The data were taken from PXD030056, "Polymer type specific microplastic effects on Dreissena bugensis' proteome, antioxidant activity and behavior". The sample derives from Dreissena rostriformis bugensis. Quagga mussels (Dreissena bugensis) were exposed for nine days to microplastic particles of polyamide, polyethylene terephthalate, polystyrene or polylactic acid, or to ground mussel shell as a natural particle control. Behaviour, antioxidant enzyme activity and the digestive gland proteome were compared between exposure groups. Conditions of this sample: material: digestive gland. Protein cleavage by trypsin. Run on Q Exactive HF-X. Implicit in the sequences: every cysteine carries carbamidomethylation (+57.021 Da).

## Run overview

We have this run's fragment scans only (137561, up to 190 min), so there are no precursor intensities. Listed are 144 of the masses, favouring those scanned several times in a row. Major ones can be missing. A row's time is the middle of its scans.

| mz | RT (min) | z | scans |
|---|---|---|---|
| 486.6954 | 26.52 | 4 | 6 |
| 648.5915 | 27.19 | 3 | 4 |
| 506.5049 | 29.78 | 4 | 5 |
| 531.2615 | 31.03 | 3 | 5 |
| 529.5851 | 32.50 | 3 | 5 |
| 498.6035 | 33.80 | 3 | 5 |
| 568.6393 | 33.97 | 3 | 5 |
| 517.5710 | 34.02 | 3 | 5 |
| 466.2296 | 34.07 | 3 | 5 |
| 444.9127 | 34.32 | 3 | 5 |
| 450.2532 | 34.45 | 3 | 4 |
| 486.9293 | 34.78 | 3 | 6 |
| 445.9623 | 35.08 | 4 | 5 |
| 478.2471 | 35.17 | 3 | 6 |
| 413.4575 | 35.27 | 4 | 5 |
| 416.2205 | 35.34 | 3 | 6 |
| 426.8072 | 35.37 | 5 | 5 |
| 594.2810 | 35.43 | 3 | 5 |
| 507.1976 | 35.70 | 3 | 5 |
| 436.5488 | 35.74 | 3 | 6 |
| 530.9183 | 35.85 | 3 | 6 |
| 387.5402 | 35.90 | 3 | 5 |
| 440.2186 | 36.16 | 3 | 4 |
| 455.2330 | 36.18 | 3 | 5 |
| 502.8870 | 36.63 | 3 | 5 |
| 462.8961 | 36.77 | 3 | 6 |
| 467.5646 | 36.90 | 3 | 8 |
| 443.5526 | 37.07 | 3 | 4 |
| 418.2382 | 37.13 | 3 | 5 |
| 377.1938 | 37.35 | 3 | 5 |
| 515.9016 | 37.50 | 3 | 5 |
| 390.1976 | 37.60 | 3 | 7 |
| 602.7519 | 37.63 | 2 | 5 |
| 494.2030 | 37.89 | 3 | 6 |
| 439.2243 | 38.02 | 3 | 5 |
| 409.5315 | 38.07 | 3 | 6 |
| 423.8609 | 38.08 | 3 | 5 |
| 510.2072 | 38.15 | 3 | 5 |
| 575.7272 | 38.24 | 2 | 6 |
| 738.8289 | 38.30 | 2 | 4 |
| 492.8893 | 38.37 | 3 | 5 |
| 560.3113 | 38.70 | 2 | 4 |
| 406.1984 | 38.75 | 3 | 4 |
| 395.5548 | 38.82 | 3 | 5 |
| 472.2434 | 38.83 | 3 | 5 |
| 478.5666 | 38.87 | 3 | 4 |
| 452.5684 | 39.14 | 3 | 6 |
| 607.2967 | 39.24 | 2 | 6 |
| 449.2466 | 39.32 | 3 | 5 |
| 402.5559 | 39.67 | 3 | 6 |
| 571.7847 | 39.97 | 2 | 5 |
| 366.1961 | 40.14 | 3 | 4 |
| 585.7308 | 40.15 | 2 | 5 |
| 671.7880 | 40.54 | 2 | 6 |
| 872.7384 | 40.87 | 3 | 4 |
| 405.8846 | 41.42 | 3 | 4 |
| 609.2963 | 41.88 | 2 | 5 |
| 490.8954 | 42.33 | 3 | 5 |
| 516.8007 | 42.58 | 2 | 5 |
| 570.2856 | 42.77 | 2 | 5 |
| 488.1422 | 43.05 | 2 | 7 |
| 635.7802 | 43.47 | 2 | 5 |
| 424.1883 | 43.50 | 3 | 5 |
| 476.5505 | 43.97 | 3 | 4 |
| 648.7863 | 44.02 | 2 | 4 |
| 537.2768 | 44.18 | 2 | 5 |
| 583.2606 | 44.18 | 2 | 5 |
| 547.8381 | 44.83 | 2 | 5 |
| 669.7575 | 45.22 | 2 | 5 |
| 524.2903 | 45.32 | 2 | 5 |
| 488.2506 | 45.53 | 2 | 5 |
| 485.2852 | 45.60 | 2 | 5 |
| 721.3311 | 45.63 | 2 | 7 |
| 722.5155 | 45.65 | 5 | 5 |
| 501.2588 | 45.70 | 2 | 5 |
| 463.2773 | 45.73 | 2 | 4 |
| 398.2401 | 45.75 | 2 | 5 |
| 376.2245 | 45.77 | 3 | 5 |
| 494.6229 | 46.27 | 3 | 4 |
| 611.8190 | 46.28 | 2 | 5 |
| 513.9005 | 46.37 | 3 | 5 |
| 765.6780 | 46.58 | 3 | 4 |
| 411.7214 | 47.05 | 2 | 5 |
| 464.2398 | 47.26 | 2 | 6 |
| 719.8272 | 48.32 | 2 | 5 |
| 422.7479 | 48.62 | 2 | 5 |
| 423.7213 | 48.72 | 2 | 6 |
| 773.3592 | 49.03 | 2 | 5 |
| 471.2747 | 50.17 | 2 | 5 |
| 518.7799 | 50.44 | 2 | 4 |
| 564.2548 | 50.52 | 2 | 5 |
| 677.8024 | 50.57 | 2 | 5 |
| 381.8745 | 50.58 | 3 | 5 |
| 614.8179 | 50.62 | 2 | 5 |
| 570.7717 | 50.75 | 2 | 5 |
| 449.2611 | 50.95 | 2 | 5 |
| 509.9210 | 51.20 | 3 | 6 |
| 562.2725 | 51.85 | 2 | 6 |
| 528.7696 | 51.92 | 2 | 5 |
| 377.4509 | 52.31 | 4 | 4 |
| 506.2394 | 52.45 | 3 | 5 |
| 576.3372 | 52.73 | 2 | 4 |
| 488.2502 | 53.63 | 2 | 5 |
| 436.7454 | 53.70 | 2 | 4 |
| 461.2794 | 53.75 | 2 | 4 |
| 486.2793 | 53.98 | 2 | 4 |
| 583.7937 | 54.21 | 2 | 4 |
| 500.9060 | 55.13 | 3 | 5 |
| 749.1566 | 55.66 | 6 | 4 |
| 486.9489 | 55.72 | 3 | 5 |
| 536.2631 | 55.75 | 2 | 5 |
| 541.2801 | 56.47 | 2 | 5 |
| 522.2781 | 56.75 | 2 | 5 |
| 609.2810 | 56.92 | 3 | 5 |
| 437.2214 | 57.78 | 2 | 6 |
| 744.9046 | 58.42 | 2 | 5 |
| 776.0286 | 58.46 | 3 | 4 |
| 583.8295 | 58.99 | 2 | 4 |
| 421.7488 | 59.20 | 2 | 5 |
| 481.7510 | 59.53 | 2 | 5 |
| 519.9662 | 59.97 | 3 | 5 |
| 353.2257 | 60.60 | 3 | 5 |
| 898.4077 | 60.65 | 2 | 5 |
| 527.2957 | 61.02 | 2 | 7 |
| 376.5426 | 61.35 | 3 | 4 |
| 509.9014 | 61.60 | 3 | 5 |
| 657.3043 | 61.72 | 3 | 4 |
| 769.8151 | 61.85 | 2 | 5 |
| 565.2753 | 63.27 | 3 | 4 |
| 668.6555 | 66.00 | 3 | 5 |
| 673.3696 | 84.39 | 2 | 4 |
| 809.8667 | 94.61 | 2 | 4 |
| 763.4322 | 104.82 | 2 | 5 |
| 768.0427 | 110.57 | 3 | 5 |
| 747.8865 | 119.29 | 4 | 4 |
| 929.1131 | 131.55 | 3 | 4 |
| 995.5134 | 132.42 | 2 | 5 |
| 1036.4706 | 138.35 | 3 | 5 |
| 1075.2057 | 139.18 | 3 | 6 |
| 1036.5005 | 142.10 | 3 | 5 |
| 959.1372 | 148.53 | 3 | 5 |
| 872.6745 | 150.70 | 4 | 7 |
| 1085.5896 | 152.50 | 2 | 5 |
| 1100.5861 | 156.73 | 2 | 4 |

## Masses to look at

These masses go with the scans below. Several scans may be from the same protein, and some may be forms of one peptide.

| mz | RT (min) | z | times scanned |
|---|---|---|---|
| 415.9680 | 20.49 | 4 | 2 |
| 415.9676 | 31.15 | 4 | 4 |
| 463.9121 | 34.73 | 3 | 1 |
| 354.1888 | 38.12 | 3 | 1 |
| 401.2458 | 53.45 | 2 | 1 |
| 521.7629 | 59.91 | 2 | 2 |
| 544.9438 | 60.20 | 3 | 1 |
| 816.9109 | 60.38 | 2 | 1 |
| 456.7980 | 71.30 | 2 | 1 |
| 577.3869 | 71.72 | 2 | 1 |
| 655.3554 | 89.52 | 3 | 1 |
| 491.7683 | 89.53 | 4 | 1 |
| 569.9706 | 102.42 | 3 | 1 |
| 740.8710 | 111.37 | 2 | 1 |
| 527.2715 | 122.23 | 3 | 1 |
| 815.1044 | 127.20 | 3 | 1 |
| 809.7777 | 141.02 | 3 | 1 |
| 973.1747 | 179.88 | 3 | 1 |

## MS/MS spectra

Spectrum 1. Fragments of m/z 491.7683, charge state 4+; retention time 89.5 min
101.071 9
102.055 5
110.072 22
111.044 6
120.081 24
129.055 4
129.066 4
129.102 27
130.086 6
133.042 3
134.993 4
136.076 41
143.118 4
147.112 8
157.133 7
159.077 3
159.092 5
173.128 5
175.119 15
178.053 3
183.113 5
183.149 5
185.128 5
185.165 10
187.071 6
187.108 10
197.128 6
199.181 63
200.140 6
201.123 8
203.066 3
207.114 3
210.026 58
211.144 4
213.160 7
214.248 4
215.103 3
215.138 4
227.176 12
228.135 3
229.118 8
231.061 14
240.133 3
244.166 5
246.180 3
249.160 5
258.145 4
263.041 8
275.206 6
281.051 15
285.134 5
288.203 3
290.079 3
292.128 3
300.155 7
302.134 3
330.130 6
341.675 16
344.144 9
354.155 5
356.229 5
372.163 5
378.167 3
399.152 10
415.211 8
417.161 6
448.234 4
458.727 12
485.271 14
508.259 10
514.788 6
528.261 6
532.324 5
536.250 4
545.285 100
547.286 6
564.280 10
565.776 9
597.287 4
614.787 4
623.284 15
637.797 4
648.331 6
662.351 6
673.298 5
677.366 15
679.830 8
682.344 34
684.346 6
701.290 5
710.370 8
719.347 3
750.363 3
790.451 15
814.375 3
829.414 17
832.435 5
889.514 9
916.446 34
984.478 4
Assigned peaks: [(101.071, "a2"), (102.055, "imm(E)"), (120.081, "b3-H2O²⁺"), (129.066, "b2"), (129.102, "y1-H2O"), (130.086, "y1-NH3"), (133.042, "imm(C(cam))"), (136.076, "imm(Y)"), (147.112, "y1"), (240.133, "b3-NH3"), (275.206, "y2"), (356.229, "b4"), (485.271, "b5"), (564.280, "y4"), (648.331, "b6"), (677.366, "y5"), (790.451, "y6"), (889.514, "y7")]
Candidate: GAKVEYQDALVLLCEKK (confidence 99%)

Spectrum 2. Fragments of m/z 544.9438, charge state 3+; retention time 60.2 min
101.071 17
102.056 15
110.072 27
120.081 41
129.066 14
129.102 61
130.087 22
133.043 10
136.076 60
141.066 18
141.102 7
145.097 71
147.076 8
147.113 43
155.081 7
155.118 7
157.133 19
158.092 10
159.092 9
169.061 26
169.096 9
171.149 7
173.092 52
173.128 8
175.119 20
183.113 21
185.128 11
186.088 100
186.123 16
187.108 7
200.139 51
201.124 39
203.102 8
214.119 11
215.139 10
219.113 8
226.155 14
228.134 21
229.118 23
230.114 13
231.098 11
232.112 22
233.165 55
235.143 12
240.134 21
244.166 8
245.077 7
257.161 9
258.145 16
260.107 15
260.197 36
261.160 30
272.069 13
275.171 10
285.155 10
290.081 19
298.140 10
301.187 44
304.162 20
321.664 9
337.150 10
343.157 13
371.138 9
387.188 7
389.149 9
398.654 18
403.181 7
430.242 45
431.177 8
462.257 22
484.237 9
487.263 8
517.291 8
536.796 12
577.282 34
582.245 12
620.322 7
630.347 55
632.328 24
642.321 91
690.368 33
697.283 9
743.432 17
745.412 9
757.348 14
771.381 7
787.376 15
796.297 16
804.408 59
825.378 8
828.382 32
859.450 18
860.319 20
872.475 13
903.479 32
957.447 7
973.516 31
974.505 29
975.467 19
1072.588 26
Assigned peaks: [(102.056, "imm(E)"), (129.102, "y1-H2O"), (130.087, "y1-NH3"), (133.043, "imm(C(cam))"), (145.097, "a2"), (147.113, "y1"), (155.081, "b2-H2O"), (173.092, "b2"), (203.102, "y3²⁺"), (258.145, "y2-H2O"), (387.188, "y3-H2O"), (487.263, "y8²⁺"), (536.796, "y9²⁺"), (630.347, "y5"), (743.432, "y6"), (872.475, "y7"), (973.516, "y8"), (1072.588, "y9")]
Candidate: TAECVVTELPKEEK (confidence 99%)

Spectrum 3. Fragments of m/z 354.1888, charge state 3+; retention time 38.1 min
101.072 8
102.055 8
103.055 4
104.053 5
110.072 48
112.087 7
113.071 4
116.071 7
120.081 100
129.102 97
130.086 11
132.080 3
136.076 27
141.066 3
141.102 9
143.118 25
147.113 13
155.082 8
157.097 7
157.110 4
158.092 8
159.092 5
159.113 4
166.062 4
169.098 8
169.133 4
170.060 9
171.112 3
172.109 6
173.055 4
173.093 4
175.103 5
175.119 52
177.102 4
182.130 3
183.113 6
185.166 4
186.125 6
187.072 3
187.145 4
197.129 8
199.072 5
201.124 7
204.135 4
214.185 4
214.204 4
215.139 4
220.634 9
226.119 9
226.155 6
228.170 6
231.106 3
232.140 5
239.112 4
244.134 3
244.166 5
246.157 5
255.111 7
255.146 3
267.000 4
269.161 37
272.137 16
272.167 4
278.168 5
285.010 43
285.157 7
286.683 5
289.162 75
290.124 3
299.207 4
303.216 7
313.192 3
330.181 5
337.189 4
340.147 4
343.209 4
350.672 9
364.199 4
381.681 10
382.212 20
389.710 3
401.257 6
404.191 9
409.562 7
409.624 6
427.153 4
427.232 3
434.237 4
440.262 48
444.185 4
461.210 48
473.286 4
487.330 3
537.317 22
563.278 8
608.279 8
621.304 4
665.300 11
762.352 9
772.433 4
Assigned peaks: [(112.087, "imm(R-NH3)"), (120.081, "imm(F)"), (141.102, "b3-H2O²⁺"), (157.110, "y1-H2O"), (158.092, "y1-NH3"), (175.119, "y1"), (226.119, "APG internal"), (228.170, "b2"), (231.106, "y4²⁺"), (272.137, "y2-NH3"), (289.162, "y2"), (299.207, "b3"), (381.681, "y7²⁺"), (404.191, "y3"), (444.185, "y4-NH3"), (461.210, "y4"), (608.279, "y5"), (665.300, "y6"), (762.352, "y7")]
Candidate: VKAPGFGDNR (confidence 99%)

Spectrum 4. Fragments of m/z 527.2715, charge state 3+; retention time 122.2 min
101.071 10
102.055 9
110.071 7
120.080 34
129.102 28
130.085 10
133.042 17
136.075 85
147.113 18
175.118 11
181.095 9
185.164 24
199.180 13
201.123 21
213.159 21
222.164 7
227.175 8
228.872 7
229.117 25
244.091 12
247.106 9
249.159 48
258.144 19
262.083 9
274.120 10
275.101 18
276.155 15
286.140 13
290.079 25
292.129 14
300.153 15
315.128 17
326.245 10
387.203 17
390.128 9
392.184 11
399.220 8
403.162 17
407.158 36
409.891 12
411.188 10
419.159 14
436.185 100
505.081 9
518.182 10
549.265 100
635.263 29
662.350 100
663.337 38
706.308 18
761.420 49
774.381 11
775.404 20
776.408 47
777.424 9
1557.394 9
Assigned peaks: [(101.071, "imm(Q)"), (102.055, "imm(E)"), (129.102, "y1-H2O"), (130.085, "y1-NH3"), (133.042, "imm(C(cam))"), (136.075, "imm(Y)"), (147.113, "y1"), (185.164, "LV-CO internal"), (199.180, "LL-CO internal"), (201.123, "a2"), (213.159, "LV internal"), (227.175, "LL internal"), (229.117, "b2"), (244.091, "QD internal"), (258.144, "y2-H2O"), (262.083, "CE-CO internal"), (274.120, "LC internal"), (276.155, "y2"), (290.079, "CE internal"), (292.129, "YQ internal"), (300.153, "DAL internal"), (315.128, "QDA internal"), (326.245, "LVL internal"), (387.203, "LLC internal"), (392.184, "b3"), (399.220, "DALV internal"), (403.162, "LCE internal"), (407.158, "YQD internal"), (419.159, "y3-NH3"), (436.185, "y3"), (549.265, "y4"), (635.263, "b5"), (662.350, "y5"), (706.308, "b6"), (761.420, "y6")]
Candidate: VEYQDALVLLCEK (confidence 99%)

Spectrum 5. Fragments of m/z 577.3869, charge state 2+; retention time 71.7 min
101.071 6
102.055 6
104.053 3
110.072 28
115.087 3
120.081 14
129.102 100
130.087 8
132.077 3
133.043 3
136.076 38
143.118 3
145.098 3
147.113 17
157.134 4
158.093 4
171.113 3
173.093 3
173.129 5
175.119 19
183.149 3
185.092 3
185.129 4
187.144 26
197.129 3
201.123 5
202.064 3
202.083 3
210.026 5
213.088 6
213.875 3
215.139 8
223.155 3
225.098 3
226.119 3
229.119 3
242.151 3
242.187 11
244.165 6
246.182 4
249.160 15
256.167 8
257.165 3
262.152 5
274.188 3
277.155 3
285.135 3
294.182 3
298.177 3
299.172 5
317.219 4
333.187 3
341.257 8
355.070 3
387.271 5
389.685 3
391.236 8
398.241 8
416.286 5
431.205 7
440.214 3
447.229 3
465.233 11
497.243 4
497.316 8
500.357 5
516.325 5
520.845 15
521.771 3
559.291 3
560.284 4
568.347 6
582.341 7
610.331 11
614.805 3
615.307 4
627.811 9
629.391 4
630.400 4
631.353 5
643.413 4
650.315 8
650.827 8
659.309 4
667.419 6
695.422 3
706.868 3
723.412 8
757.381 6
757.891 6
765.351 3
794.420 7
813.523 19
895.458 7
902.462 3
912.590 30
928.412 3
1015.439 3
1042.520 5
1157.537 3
Assigned peaks: [(101.071, "imm(Q)"), (129.102, "y1-H2O"), (130.087, "y1-NH3"), (147.113, "y1"), (242.187, "b2"), (246.182, "y2"), (317.219, "y3"), (341.257, "b3"), (416.286, "y4"), (520.845, "y10²⁺"), (643.413, "y6"), (813.523, "y8"), (912.590, "y9")]
Candidate: IKVGLQVVAVK (confidence 99%)

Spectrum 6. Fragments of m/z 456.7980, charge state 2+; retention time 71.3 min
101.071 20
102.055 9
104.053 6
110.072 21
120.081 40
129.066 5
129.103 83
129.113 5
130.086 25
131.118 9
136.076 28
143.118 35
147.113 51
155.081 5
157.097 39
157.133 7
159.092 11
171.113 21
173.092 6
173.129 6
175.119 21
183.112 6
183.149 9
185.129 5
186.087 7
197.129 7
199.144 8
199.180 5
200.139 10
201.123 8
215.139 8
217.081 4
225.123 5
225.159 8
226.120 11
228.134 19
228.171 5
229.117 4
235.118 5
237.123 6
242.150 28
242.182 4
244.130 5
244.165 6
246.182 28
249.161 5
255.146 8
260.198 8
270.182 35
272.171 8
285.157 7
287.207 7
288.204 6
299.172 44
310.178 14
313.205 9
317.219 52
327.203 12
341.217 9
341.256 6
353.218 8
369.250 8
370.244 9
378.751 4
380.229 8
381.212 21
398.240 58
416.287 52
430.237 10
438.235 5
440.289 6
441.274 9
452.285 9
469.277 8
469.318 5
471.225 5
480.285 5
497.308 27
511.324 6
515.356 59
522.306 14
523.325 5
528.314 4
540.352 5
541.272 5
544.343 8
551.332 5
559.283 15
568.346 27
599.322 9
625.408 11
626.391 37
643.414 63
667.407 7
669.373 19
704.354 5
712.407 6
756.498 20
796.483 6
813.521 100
Relative to scan 5, the neutral mass is about 241.18 Da lighter. The peaks in common include scan 5's y1, y2, y3, y4, y6 and y8.
Assigned peaks: [(101.071, "imm(Q)"), (129.103, "a2"), (130.086, "y1-NH3"), (143.118, "GL-CO internal"), (147.113, "y1"), (157.097, "b2"), (171.113, "GL internal"), (199.144, "VV internal"), (200.139, "QV-CO internal"), (228.134, "QV internal"), (228.171, "y2-H2O"), (242.150, "LQ internal"), (246.182, "y2"), (270.182, "b3"), (299.172, "GLQ internal"), (317.219, "y3"), (327.203, "QVV internal"), (341.217, "LQV internal"), (369.250, "VVAV internal"), (370.244, "y7-NH3²⁺"), (378.751, "y7²⁺"), (380.229, "b4-H2O"), (381.212, "b4-NH3"), (398.240, "b4"), (416.287, "y4"), (440.289, "LQVV internal"), (480.285, "b5-NH3"), (497.308, "b5"), (515.356, "y5"), (626.391, "y6-NH3"), (643.414, "y6"), (756.498, "y7"), (813.521, "y8")]
Candidate: VGLQVVAVK (confidence 99%)

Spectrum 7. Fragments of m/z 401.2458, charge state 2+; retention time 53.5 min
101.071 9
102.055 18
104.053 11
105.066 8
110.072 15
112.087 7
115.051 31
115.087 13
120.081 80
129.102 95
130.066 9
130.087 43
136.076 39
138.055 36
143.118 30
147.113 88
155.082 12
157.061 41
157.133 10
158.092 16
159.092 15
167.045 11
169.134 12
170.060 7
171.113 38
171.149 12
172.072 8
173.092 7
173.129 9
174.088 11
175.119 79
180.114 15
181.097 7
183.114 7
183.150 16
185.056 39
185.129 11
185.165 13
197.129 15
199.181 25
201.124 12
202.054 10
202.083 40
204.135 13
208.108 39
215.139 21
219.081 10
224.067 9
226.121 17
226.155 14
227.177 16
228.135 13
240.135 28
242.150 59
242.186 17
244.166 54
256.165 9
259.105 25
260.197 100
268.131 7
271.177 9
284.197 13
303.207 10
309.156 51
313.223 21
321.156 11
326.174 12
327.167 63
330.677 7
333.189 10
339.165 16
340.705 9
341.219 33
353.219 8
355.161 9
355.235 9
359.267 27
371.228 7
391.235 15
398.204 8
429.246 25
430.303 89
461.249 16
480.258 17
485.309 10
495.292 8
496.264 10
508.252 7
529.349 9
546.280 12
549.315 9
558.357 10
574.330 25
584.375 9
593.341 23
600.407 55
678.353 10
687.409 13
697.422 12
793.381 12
Assigned peaks: [(129.102, "y1-H2O"), (130.087, "y1-NH3"), (147.113, "y1"), (174.088, "a2"), (185.056, "b2-NH3"), (202.083, "b2"), (242.150, "GIA internal"), (242.186, "y2-H2O"), (259.105, "b3"), (260.197, "y2"), (284.197, "IAV internal"), (341.219, "GIAV internal"), (355.161, "b4-NH3"), (359.267, "y3"), (430.303, "y4"), (600.407, "y6"), (697.422, "y7-NH3")]
Candidate: SNGIAVLK (confidence 99%)

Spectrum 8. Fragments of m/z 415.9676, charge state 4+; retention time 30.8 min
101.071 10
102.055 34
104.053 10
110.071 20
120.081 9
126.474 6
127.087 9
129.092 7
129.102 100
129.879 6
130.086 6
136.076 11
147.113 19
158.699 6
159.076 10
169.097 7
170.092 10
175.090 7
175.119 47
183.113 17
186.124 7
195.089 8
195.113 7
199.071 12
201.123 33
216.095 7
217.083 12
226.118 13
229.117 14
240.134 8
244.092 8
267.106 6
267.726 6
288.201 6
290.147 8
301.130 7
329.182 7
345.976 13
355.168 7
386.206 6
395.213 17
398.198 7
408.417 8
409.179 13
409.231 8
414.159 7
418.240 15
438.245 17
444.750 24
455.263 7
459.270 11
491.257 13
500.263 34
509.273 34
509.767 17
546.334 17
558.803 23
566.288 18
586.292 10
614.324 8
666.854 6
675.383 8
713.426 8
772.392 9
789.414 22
Assigned peaks: [(102.055, "imm(E)"), (175.119, "y1"), (290.147, "y2"), (329.182, "b4"), (386.206, "y6-H2O²⁺"), (395.213, "y6²⁺"), (398.198, "b5-H2O"), (418.240, "y3"), (444.750, "y7²⁺"), (500.263, "y8-H2O²⁺"), (509.273, "y8²⁺"), (546.334, "y4"), (558.803, "y9²⁺"), (614.324, "y10-H2O²⁺"), (666.854, "y11²⁺"), (675.383, "y5"), (772.392, "y6-NH3"), (789.414, "y6")]
Candidate: IGGTSEVEVNEKKDR (confidence 99%)

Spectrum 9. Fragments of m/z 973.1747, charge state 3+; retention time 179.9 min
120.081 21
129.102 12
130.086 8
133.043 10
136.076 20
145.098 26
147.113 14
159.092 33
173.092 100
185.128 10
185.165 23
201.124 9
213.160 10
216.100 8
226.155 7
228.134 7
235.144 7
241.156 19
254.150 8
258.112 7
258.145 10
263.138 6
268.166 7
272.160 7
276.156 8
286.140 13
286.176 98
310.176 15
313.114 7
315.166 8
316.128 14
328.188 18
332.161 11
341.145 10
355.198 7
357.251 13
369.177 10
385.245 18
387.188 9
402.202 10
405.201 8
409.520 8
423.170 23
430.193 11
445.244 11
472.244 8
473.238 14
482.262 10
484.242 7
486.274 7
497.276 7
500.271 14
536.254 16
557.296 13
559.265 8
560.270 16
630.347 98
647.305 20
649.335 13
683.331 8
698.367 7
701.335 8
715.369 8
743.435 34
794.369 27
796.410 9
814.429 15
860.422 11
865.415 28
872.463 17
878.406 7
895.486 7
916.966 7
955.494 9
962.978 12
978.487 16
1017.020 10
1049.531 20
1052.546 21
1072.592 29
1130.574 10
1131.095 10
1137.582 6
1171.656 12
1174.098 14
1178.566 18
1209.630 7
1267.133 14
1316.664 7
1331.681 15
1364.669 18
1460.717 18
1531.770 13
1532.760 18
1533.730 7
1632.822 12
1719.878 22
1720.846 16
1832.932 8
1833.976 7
Assigned peaks: none
Candidate: unassigned

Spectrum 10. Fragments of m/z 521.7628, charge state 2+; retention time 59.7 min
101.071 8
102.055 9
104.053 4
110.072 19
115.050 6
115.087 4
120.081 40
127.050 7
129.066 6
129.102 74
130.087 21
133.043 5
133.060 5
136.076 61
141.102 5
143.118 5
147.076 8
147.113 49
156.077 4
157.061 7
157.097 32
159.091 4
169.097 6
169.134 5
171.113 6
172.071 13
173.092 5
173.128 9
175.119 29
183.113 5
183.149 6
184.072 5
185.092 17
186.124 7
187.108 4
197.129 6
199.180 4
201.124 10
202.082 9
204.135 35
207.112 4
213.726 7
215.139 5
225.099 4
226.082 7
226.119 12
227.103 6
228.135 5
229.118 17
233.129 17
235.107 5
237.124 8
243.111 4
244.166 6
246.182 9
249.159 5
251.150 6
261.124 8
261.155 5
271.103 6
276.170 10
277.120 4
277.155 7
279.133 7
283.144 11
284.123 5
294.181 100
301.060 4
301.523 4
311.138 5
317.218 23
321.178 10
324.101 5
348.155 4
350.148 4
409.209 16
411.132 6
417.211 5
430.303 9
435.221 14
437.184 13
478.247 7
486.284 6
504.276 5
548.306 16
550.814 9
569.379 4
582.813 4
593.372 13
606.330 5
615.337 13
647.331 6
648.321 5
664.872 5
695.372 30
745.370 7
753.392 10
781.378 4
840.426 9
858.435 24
Assigned peaks: [(120.081, "imm(F)"), (129.102, "y1-H2O"), (130.087, "y1-NH3"), (136.076, "imm(Y)"), (147.113, "y1"), (157.097, "a2"), (185.092, "b2"), (321.178, "y3"), (348.155, "b3"), (417.211, "y4-H2O"), (435.221, "y4"), (478.247, "y8²⁺"), (548.306, "y5"), (695.372, "y6"), (840.426, "y7-H2O"), (858.435, "y7")]
Candidate: SPYFINSSK (confidence 99%)

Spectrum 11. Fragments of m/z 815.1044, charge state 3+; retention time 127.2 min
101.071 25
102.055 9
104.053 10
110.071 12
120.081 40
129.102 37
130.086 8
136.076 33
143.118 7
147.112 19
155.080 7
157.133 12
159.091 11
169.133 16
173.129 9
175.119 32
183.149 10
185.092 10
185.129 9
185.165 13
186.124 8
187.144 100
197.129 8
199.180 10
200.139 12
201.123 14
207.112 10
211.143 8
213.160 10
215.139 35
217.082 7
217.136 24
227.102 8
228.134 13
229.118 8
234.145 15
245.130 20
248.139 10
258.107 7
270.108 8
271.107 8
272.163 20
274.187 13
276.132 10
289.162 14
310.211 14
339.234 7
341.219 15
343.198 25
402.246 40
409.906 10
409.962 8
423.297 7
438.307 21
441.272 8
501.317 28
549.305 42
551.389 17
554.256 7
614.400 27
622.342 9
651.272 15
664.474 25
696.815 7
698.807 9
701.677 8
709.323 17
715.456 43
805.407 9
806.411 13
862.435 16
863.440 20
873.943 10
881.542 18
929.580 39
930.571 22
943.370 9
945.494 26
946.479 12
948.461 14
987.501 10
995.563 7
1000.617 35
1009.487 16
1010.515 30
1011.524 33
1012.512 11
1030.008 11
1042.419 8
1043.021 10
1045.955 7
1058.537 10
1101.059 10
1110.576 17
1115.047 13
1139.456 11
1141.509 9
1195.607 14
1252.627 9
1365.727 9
Assigned peaks: [(102.055, "imm(E)"), (104.053, "imm(M)"), (175.119, "y1"), (211.143, "b4-NH3²⁺"), (289.162, "y2"), (339.234, "b3"), (402.246, "y3"), (438.307, "b4"), (501.317, "y4"), (551.389, "b5"), (614.400, "y5"), (664.474, "b6"), (715.456, "y6"), (995.563, "b9"), (1101.059, "y20-NH3²⁺")]
Candidate: KPLVIISEDM[+15.9949]EGEALSTLVLNR (confidence 99%)

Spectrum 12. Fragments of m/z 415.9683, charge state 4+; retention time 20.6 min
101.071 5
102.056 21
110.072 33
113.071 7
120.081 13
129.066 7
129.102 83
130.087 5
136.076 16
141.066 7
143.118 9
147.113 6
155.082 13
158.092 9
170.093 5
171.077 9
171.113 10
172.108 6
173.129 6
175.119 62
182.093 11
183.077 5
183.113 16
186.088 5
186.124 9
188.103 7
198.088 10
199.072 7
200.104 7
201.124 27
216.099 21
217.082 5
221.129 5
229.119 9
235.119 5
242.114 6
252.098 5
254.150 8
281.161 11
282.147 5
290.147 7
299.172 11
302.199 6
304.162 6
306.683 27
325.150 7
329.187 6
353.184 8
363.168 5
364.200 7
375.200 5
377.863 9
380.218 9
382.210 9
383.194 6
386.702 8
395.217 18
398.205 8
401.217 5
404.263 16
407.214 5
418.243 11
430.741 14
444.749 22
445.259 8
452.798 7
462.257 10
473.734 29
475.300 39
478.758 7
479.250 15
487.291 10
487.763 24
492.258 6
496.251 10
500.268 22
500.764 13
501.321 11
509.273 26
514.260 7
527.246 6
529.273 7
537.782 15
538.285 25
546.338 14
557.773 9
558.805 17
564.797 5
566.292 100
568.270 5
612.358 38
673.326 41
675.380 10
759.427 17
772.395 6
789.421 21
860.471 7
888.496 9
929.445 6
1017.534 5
Same precursor as scan 8, but 10 min earlier. Recurring here: scan 8's y3, y4, y5, y6, y6²⁺, y7²⁺, y8²⁺ and y9²⁺.
Assigned peaks: [(102.056, "imm(E)"), (143.118, "a2"), (158.092, "y1-NH3"), (171.113, "b2"), (175.119, "y1"), (198.088, "GGT-H2O internal"), (216.099, "GGT internal"), (290.147, "y2"), (329.187, "b4"), (386.702, "y6-NH3²⁺"), (395.217, "y6²⁺"), (398.205, "b5-H2O"), (401.217, "y3-NH3"), (418.243, "y3"), (444.749, "y7²⁺"), (496.251, "b14³⁺"), (500.268, "y8-H2O²⁺"), (500.764, "y8-NH3²⁺"), (509.273, "y8²⁺"), (527.246, "b6-H2O"), (546.338, "y4"), (558.805, "y9²⁺"), (675.380, "y5"), (772.395, "y6-NH3"), (789.421, "y6"), (888.496, "y7"), (1017.534, "y8")]
Candidate: IGGTSEVEVNEKKDR (confidence 99%)
Further peaks fit a co-eluting peptide: QAVTNATNTFHATKR (4+), giving b2 200.104, b3 299.172, y3 404.263, y4 475.300, b5 514.260, y5 612.358, y6 759.427, y7 860.471

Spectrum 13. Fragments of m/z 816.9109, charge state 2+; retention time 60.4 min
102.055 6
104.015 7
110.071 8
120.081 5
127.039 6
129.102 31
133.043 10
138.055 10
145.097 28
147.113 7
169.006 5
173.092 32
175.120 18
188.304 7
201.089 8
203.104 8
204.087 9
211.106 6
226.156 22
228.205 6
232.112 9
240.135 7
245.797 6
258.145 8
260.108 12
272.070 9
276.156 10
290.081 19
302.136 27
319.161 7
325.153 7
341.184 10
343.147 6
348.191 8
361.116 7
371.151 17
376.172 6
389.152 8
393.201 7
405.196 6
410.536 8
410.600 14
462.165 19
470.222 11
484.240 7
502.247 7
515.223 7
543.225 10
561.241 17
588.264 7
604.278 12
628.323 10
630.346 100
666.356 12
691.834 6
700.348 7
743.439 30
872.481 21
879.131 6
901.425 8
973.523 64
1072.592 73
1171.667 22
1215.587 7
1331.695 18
Same neutral mass as scan 2, at another charge and at about the same time. The peaks in common include scan 2's b2, y1, y5, y6, y7, y8 and y9.
Assigned peaks: [(102.055, "imm(E)"), (129.102, "y1-H2O"), (133.043, "imm(C(cam))"), (145.097, "a2"), (147.113, "y1"), (173.092, "b2"), (201.089, "AE internal"), (226.156, "PK internal"), (232.112, "CV-CO internal"), (258.145, "y2-H2O"), (260.108, "CV internal"), (272.070, "EC-H2O internal"), (276.156, "y2"), (290.081, "EC internal"), (302.136, "b3"), (361.116, "AEC internal"), (389.152, "ECV internal"), (405.196, "y3"), (462.165, "b4"), (484.240, "PKEE internal"), (543.225, "b5-H2O"), (561.241, "b5"), (630.346, "y5"), (666.356, "y11²⁺"), (743.439, "y6"), (872.481, "y7"), (973.523, "y8"), (1072.592, "y9"), (1171.667, "y10"), (1331.695, "y11")]
Candidate: TAECVVTELPKEEK (confidence 99%)

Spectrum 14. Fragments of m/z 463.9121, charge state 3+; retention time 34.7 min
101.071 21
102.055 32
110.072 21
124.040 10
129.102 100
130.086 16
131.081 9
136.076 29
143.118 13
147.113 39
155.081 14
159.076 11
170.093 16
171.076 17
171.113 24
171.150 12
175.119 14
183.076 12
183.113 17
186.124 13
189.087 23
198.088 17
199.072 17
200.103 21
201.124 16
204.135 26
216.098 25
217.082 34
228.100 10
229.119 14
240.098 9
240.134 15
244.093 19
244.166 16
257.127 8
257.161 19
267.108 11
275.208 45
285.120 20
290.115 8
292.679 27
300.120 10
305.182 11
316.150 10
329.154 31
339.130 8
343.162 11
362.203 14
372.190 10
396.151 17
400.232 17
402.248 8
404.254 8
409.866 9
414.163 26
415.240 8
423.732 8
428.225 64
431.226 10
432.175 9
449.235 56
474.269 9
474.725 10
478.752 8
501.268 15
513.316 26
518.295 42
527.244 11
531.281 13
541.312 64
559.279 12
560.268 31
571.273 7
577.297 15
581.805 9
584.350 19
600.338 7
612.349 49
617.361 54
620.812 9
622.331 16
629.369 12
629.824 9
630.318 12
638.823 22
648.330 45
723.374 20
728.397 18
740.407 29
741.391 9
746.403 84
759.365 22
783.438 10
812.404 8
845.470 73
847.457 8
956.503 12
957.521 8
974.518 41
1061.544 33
Relative to scan 8, this peptide measures about 271.13 Da lighter. Moved by the same mass, divided by the ion's charge: that scan's y3 to 147.113 (y1 here), y4 to 275.208 (y2 here), y5 to 404.254 (y3 here), y6 to 518.295 (y4 here), y11²⁺ to 531.281 (y9²⁺ here).
Assigned peaks: [(102.055, "imm(E)"), (129.102, "y1-H2O"), (130.086, "y1-NH3"), (143.118, "a2"), (147.113, "y1"), (171.113, "b2"), (198.088, "GGT-H2O internal"), (216.098, "GGT internal"), (275.208, "y2"), (316.150, "SEV internal"), (343.162, "EVN internal"), (372.190, "NEK internal"), (404.254, "y3"), (478.752, "y8-H2O²⁺"), (501.268, "y4-NH3"), (518.295, "y4"), (527.244, "b6-H2O"), (531.281, "y9²⁺"), (581.805, "y10²⁺"), (600.338, "y5-NH3"), (617.361, "y5"), (629.824, "y12-H2O²⁺"), (630.318, "y12-NH3²⁺"), (638.823, "y12²⁺"), (728.397, "y6-H2O"), (746.403, "y6"), (845.470, "y7"), (956.503, "y8-H2O"), (974.518, "y8"), (1061.544, "y9")]
Candidate: IGGTSEVEVNEKK (confidence 99%)
Further peaks fit a co-eluting peptide: GRDVIAQAQSGTGK (3+), giving y2 204.135, y3 305.182, y4 362.203, b4 428.225, y5 449.235, b5 541.312, y6 577.297, b6 612.349, y7 648.330, b7 740.407

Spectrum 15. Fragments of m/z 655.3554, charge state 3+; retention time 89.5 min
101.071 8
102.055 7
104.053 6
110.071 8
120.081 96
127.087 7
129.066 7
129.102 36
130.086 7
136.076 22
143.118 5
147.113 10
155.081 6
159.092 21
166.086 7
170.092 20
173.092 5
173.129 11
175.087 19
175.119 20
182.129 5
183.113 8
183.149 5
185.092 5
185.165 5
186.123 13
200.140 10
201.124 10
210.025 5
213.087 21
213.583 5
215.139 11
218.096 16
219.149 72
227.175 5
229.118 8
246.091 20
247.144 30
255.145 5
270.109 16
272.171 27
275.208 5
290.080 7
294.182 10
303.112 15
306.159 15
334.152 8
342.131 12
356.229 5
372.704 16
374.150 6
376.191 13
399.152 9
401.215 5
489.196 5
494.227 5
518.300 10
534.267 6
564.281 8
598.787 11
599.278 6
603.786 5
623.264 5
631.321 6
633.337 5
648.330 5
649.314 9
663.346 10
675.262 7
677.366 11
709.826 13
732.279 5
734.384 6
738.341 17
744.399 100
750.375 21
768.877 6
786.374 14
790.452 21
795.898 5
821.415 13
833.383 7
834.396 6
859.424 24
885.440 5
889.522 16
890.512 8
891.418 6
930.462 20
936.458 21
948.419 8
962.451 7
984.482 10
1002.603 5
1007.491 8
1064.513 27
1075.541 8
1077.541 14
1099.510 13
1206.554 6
The same neutral mass as scan 1, at another charge and at about the same time. Recurring here: that scan's b4, b6, y1, y2, y4, y5, y6 and y7.
Assigned peaks: [(101.071, "a2"), (102.055, "imm(E)"), (120.081, "b3-H2O²⁺"), (129.066, "b2"), (129.102, "y1-H2O"), (130.086, "y1-NH3"), (136.076, "imm(Y)"), (147.113, "y1"), (275.208, "y2"), (356.229, "b4"), (564.281, "y4"), (648.330, "b6"), (677.366, "y5"), (790.452, "y6"), (889.522, "y7"), (891.418, "b8"), (962.451, "b9"), (1002.603, "y8"), (1075.541, "b10")]
Candidate: GAKVEYQDALVLLCEKK (confidence 99%)

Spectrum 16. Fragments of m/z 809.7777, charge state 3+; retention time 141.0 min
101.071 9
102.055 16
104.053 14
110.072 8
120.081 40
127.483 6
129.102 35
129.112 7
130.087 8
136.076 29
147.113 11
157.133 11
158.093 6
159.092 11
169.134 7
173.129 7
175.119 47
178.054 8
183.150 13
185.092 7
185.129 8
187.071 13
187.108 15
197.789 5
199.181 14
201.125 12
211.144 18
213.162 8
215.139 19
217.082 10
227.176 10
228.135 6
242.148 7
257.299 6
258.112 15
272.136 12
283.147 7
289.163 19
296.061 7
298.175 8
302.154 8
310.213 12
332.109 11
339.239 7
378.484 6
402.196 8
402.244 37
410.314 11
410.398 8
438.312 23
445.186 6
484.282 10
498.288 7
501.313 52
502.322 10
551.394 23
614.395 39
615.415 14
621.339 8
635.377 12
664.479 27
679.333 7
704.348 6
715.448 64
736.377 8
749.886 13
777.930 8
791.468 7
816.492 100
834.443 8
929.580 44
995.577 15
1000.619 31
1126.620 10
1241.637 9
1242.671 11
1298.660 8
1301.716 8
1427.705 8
Against scan 11, the neutral mass is about 15.98 Da lighter. Shared peaks include scan 11's b6, b9, y1, y2, y3, y4, y5 and y6.
Assigned peaks: [(102.055, "imm(E)"), (104.053, "imm(M)"), (158.093, "y1-NH3"), (175.119, "y1"), (211.144, "b4-NH3²⁺"), (272.136, "y2-NH3"), (289.163, "y2"), (310.213, "PLV internal"), (332.109, "SED internal"), (339.239, "b3"), (402.244, "y3"), (410.314, "a4"), (438.312, "b4"), (484.282, "y4-NH3"), (498.288, "b9²⁺"), (501.313, "y4"), (551.394, "b5"), (614.395, "y5"), (664.479, "b6"), (715.448, "y6"), (995.577, "b9"), (1126.620, "b10"), (1301.716, "y12")]
Candidate: KPLVIISEDMEGEALSTLVLNR (confidence 99%)

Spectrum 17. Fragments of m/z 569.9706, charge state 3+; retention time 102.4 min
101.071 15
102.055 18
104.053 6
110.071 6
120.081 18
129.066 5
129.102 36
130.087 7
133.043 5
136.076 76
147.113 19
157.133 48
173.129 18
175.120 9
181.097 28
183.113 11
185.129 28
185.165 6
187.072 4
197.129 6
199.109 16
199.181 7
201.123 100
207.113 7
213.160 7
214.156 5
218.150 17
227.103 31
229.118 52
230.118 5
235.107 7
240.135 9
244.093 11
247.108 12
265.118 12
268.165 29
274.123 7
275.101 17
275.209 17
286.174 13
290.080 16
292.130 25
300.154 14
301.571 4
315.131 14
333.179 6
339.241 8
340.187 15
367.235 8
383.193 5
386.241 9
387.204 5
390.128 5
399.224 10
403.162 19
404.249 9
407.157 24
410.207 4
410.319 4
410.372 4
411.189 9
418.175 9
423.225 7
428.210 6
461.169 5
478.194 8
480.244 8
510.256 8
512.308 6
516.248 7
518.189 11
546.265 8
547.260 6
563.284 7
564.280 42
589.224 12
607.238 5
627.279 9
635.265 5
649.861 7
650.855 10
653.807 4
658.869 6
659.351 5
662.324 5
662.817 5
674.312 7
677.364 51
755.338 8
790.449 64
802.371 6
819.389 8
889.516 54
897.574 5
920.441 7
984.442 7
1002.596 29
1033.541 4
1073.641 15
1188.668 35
Compared with scan 4, this peptide measures about 128.10 Da heavier. Recurring here: that scan's b2, b5 and y1. Moved by the same mass: that scan's y2 to 404.249 (y3 here), y3 to 564.280 (y4 here), y4 to 677.364 (y5 here), y5 to 790.449 (y6 here), y6 to 889.516 (y7 here).
Assigned peaks: [(101.071, "imm(Q)"), (102.055, "imm(E)"), (129.102, "y1-H2O"), (130.087, "y1-NH3"), (133.043, "imm(C(cam))"), (136.076, "imm(Y)"), (147.113, "y1"), (157.133, "AL-CO internal"), (185.129, "AL internal"), (185.165, "LV-CO internal"), (187.072, "DA internal"), (201.123, "a2"), (213.160, "LV internal"), (229.118, "b2"), (244.093, "QD internal"), (274.123, "LC internal"), (275.209, "y2"), (290.080, "CE internal"), (292.130, "YQ internal"), (300.154, "DAL internal"), (315.131, "QDA internal"), (386.241, "y3-H2O"), (387.204, "LLC internal"), (399.224, "DALV internal"), (403.162, "LCE internal"), (404.249, "y3"), (407.157, "YQD internal"), (418.175, "CEK internal"), (478.194, "YQDA internal"), (516.248, "LLCE internal"), (546.265, "y4-H2O"), (547.260, "y4-NH3"), (564.280, "y4"), (635.265, "b5"), (649.861, "y11-H2O²⁺"), (658.869, "y11²⁺"), (659.351, "y5-H2O"), (677.364, "y5"), (790.449, "y6"), (802.371, "b7-NH3"), (819.389, "b7"), (889.516, "y7"), (1002.596, "y8"), (1073.641, "y9"), (1188.668, "y10")]
Candidate: VEYQDALVLLCEKK (confidence 99%)

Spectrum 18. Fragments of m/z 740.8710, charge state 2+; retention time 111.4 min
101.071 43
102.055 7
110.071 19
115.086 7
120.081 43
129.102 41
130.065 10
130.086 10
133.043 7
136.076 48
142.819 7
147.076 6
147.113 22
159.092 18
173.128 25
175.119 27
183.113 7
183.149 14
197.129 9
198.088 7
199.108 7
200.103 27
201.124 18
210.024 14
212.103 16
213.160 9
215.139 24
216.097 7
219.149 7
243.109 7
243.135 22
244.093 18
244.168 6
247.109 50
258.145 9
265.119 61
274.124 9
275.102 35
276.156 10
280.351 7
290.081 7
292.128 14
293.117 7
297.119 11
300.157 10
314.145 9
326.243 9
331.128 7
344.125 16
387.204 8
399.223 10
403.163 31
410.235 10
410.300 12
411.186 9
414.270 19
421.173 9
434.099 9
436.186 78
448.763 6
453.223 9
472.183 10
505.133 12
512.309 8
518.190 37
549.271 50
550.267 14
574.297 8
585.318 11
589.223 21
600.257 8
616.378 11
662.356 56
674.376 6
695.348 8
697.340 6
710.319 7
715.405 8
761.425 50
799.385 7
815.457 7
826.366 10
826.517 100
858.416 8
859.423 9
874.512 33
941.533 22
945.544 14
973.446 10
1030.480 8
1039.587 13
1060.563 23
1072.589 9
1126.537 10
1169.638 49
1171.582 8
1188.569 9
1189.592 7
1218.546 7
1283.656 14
Compared with scan 4, the neutral mass is about 99.07 Da lighter. Shared peaks include that scan's y1, y2, y3, y4, y5 and y6. Shifted by that mass: that scan's b3 to 293.117 (b2 here).
Assigned peaks: [(101.071, "imm(Q)"), (102.055, "a1"), (129.102, "y1-H2O"), (130.086, "y1-NH3"), (133.043, "imm(C(cam))"), (136.076, "imm(Y)"), (147.113, "y1"), (258.145, "y2-H2O"), (265.119, "a2"), (275.102, "b2-H2O"), (276.156, "y2"), (293.117, "b2"), (300.157, "DAL internal"), (326.243, "LVL internal"), (387.204, "LLC internal"), (399.223, "DALV internal"), (403.163, "b3-H2O"), (421.173, "b3"), (436.186, "y3"), (518.190, "b4-H2O"), (549.271, "y4"), (589.223, "b5-H2O"), (662.356, "y5"), (761.425, "y6"), (874.512, "y7"), (945.544, "y8"), (1060.563, "y9"), (1188.569, "b10-NH3")]
Candidate: EYQDALVLLCEK (confidence 99%)

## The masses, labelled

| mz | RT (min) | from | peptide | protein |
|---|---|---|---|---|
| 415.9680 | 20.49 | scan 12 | IGGTSEVEVNEKKDR | Heat shock protein 60 (A0A9D4HIY9) |
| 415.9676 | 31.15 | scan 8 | IGGTSEVEVNEKKDR | Heat shock protein 60 (A0A9D4HIY9) |
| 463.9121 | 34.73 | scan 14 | IGGTSEVEVNEKK | Heat shock protein 60 (A0A9D4HIY9) |
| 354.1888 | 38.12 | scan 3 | VKAPGFGDNR | Heat shock protein 60 (A0A9D4HIY9) |
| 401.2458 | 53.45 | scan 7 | SNGIAVLK | Heat shock protein 60 (A0A9D4HIY9) |
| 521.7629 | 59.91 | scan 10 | SPYFINSSK | Heat shock protein 60 (A0A9D4HIY9) |
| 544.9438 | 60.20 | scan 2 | TAECVVTELPKEEK | Heat shock protein 60 (A0A9D4HIY9) |
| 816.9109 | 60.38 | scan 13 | TAECVVTELPKEEK | Heat shock protein 60 (A0A9D4HIY9) |
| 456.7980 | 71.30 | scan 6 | VGLQVVAVK | Heat shock protein 60 (A0A9D4HIY9) |
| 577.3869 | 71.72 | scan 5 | IKVGLQVVAVK | Heat shock protein 60 (A0A9D4HIY9) |
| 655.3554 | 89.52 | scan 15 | GAKVEYQDALVLLCEKK | Heat shock protein 60 (A0A9D4HIY9) |
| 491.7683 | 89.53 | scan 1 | GAKVEYQDALVLLCEKK | Heat shock protein 60 (A0A9D4HIY9) |
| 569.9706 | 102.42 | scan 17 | VEYQDALVLLCEKK | Heat shock protein 60 (A0A9D4HIY9) |
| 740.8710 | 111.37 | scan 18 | EYQDALVLLCEK | Heat shock protein 60 (A0A9D4HIY9) |
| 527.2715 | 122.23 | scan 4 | VEYQDALVLLCEK | Heat shock protein 60 (A0A9D4HIY9) |
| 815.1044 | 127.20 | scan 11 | KPLVIISEDM[+15.9949]EGEALSTLVLNR | Heat shock protein 60 (A0A9D4HIY9) |
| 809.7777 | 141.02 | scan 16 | KPLVIISEDMEGEALSTLVLNR | Heat shock protein 60 (A0A9D4HIY9) |
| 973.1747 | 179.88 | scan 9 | unknown | - |

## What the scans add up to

- Scans 1, 2, 3, 4, 5, 6, 7, 8, 10, 11, 12, 13, 14, 15, 16, 17 and 18: 13 peptides of Heat shock protein 60 (DPMN_062056, A0A9D4HIY9, Dreissena polymorpha). These scans cover residues 230-255, 274-314, 403-425 and 546-559 of its 580 residues.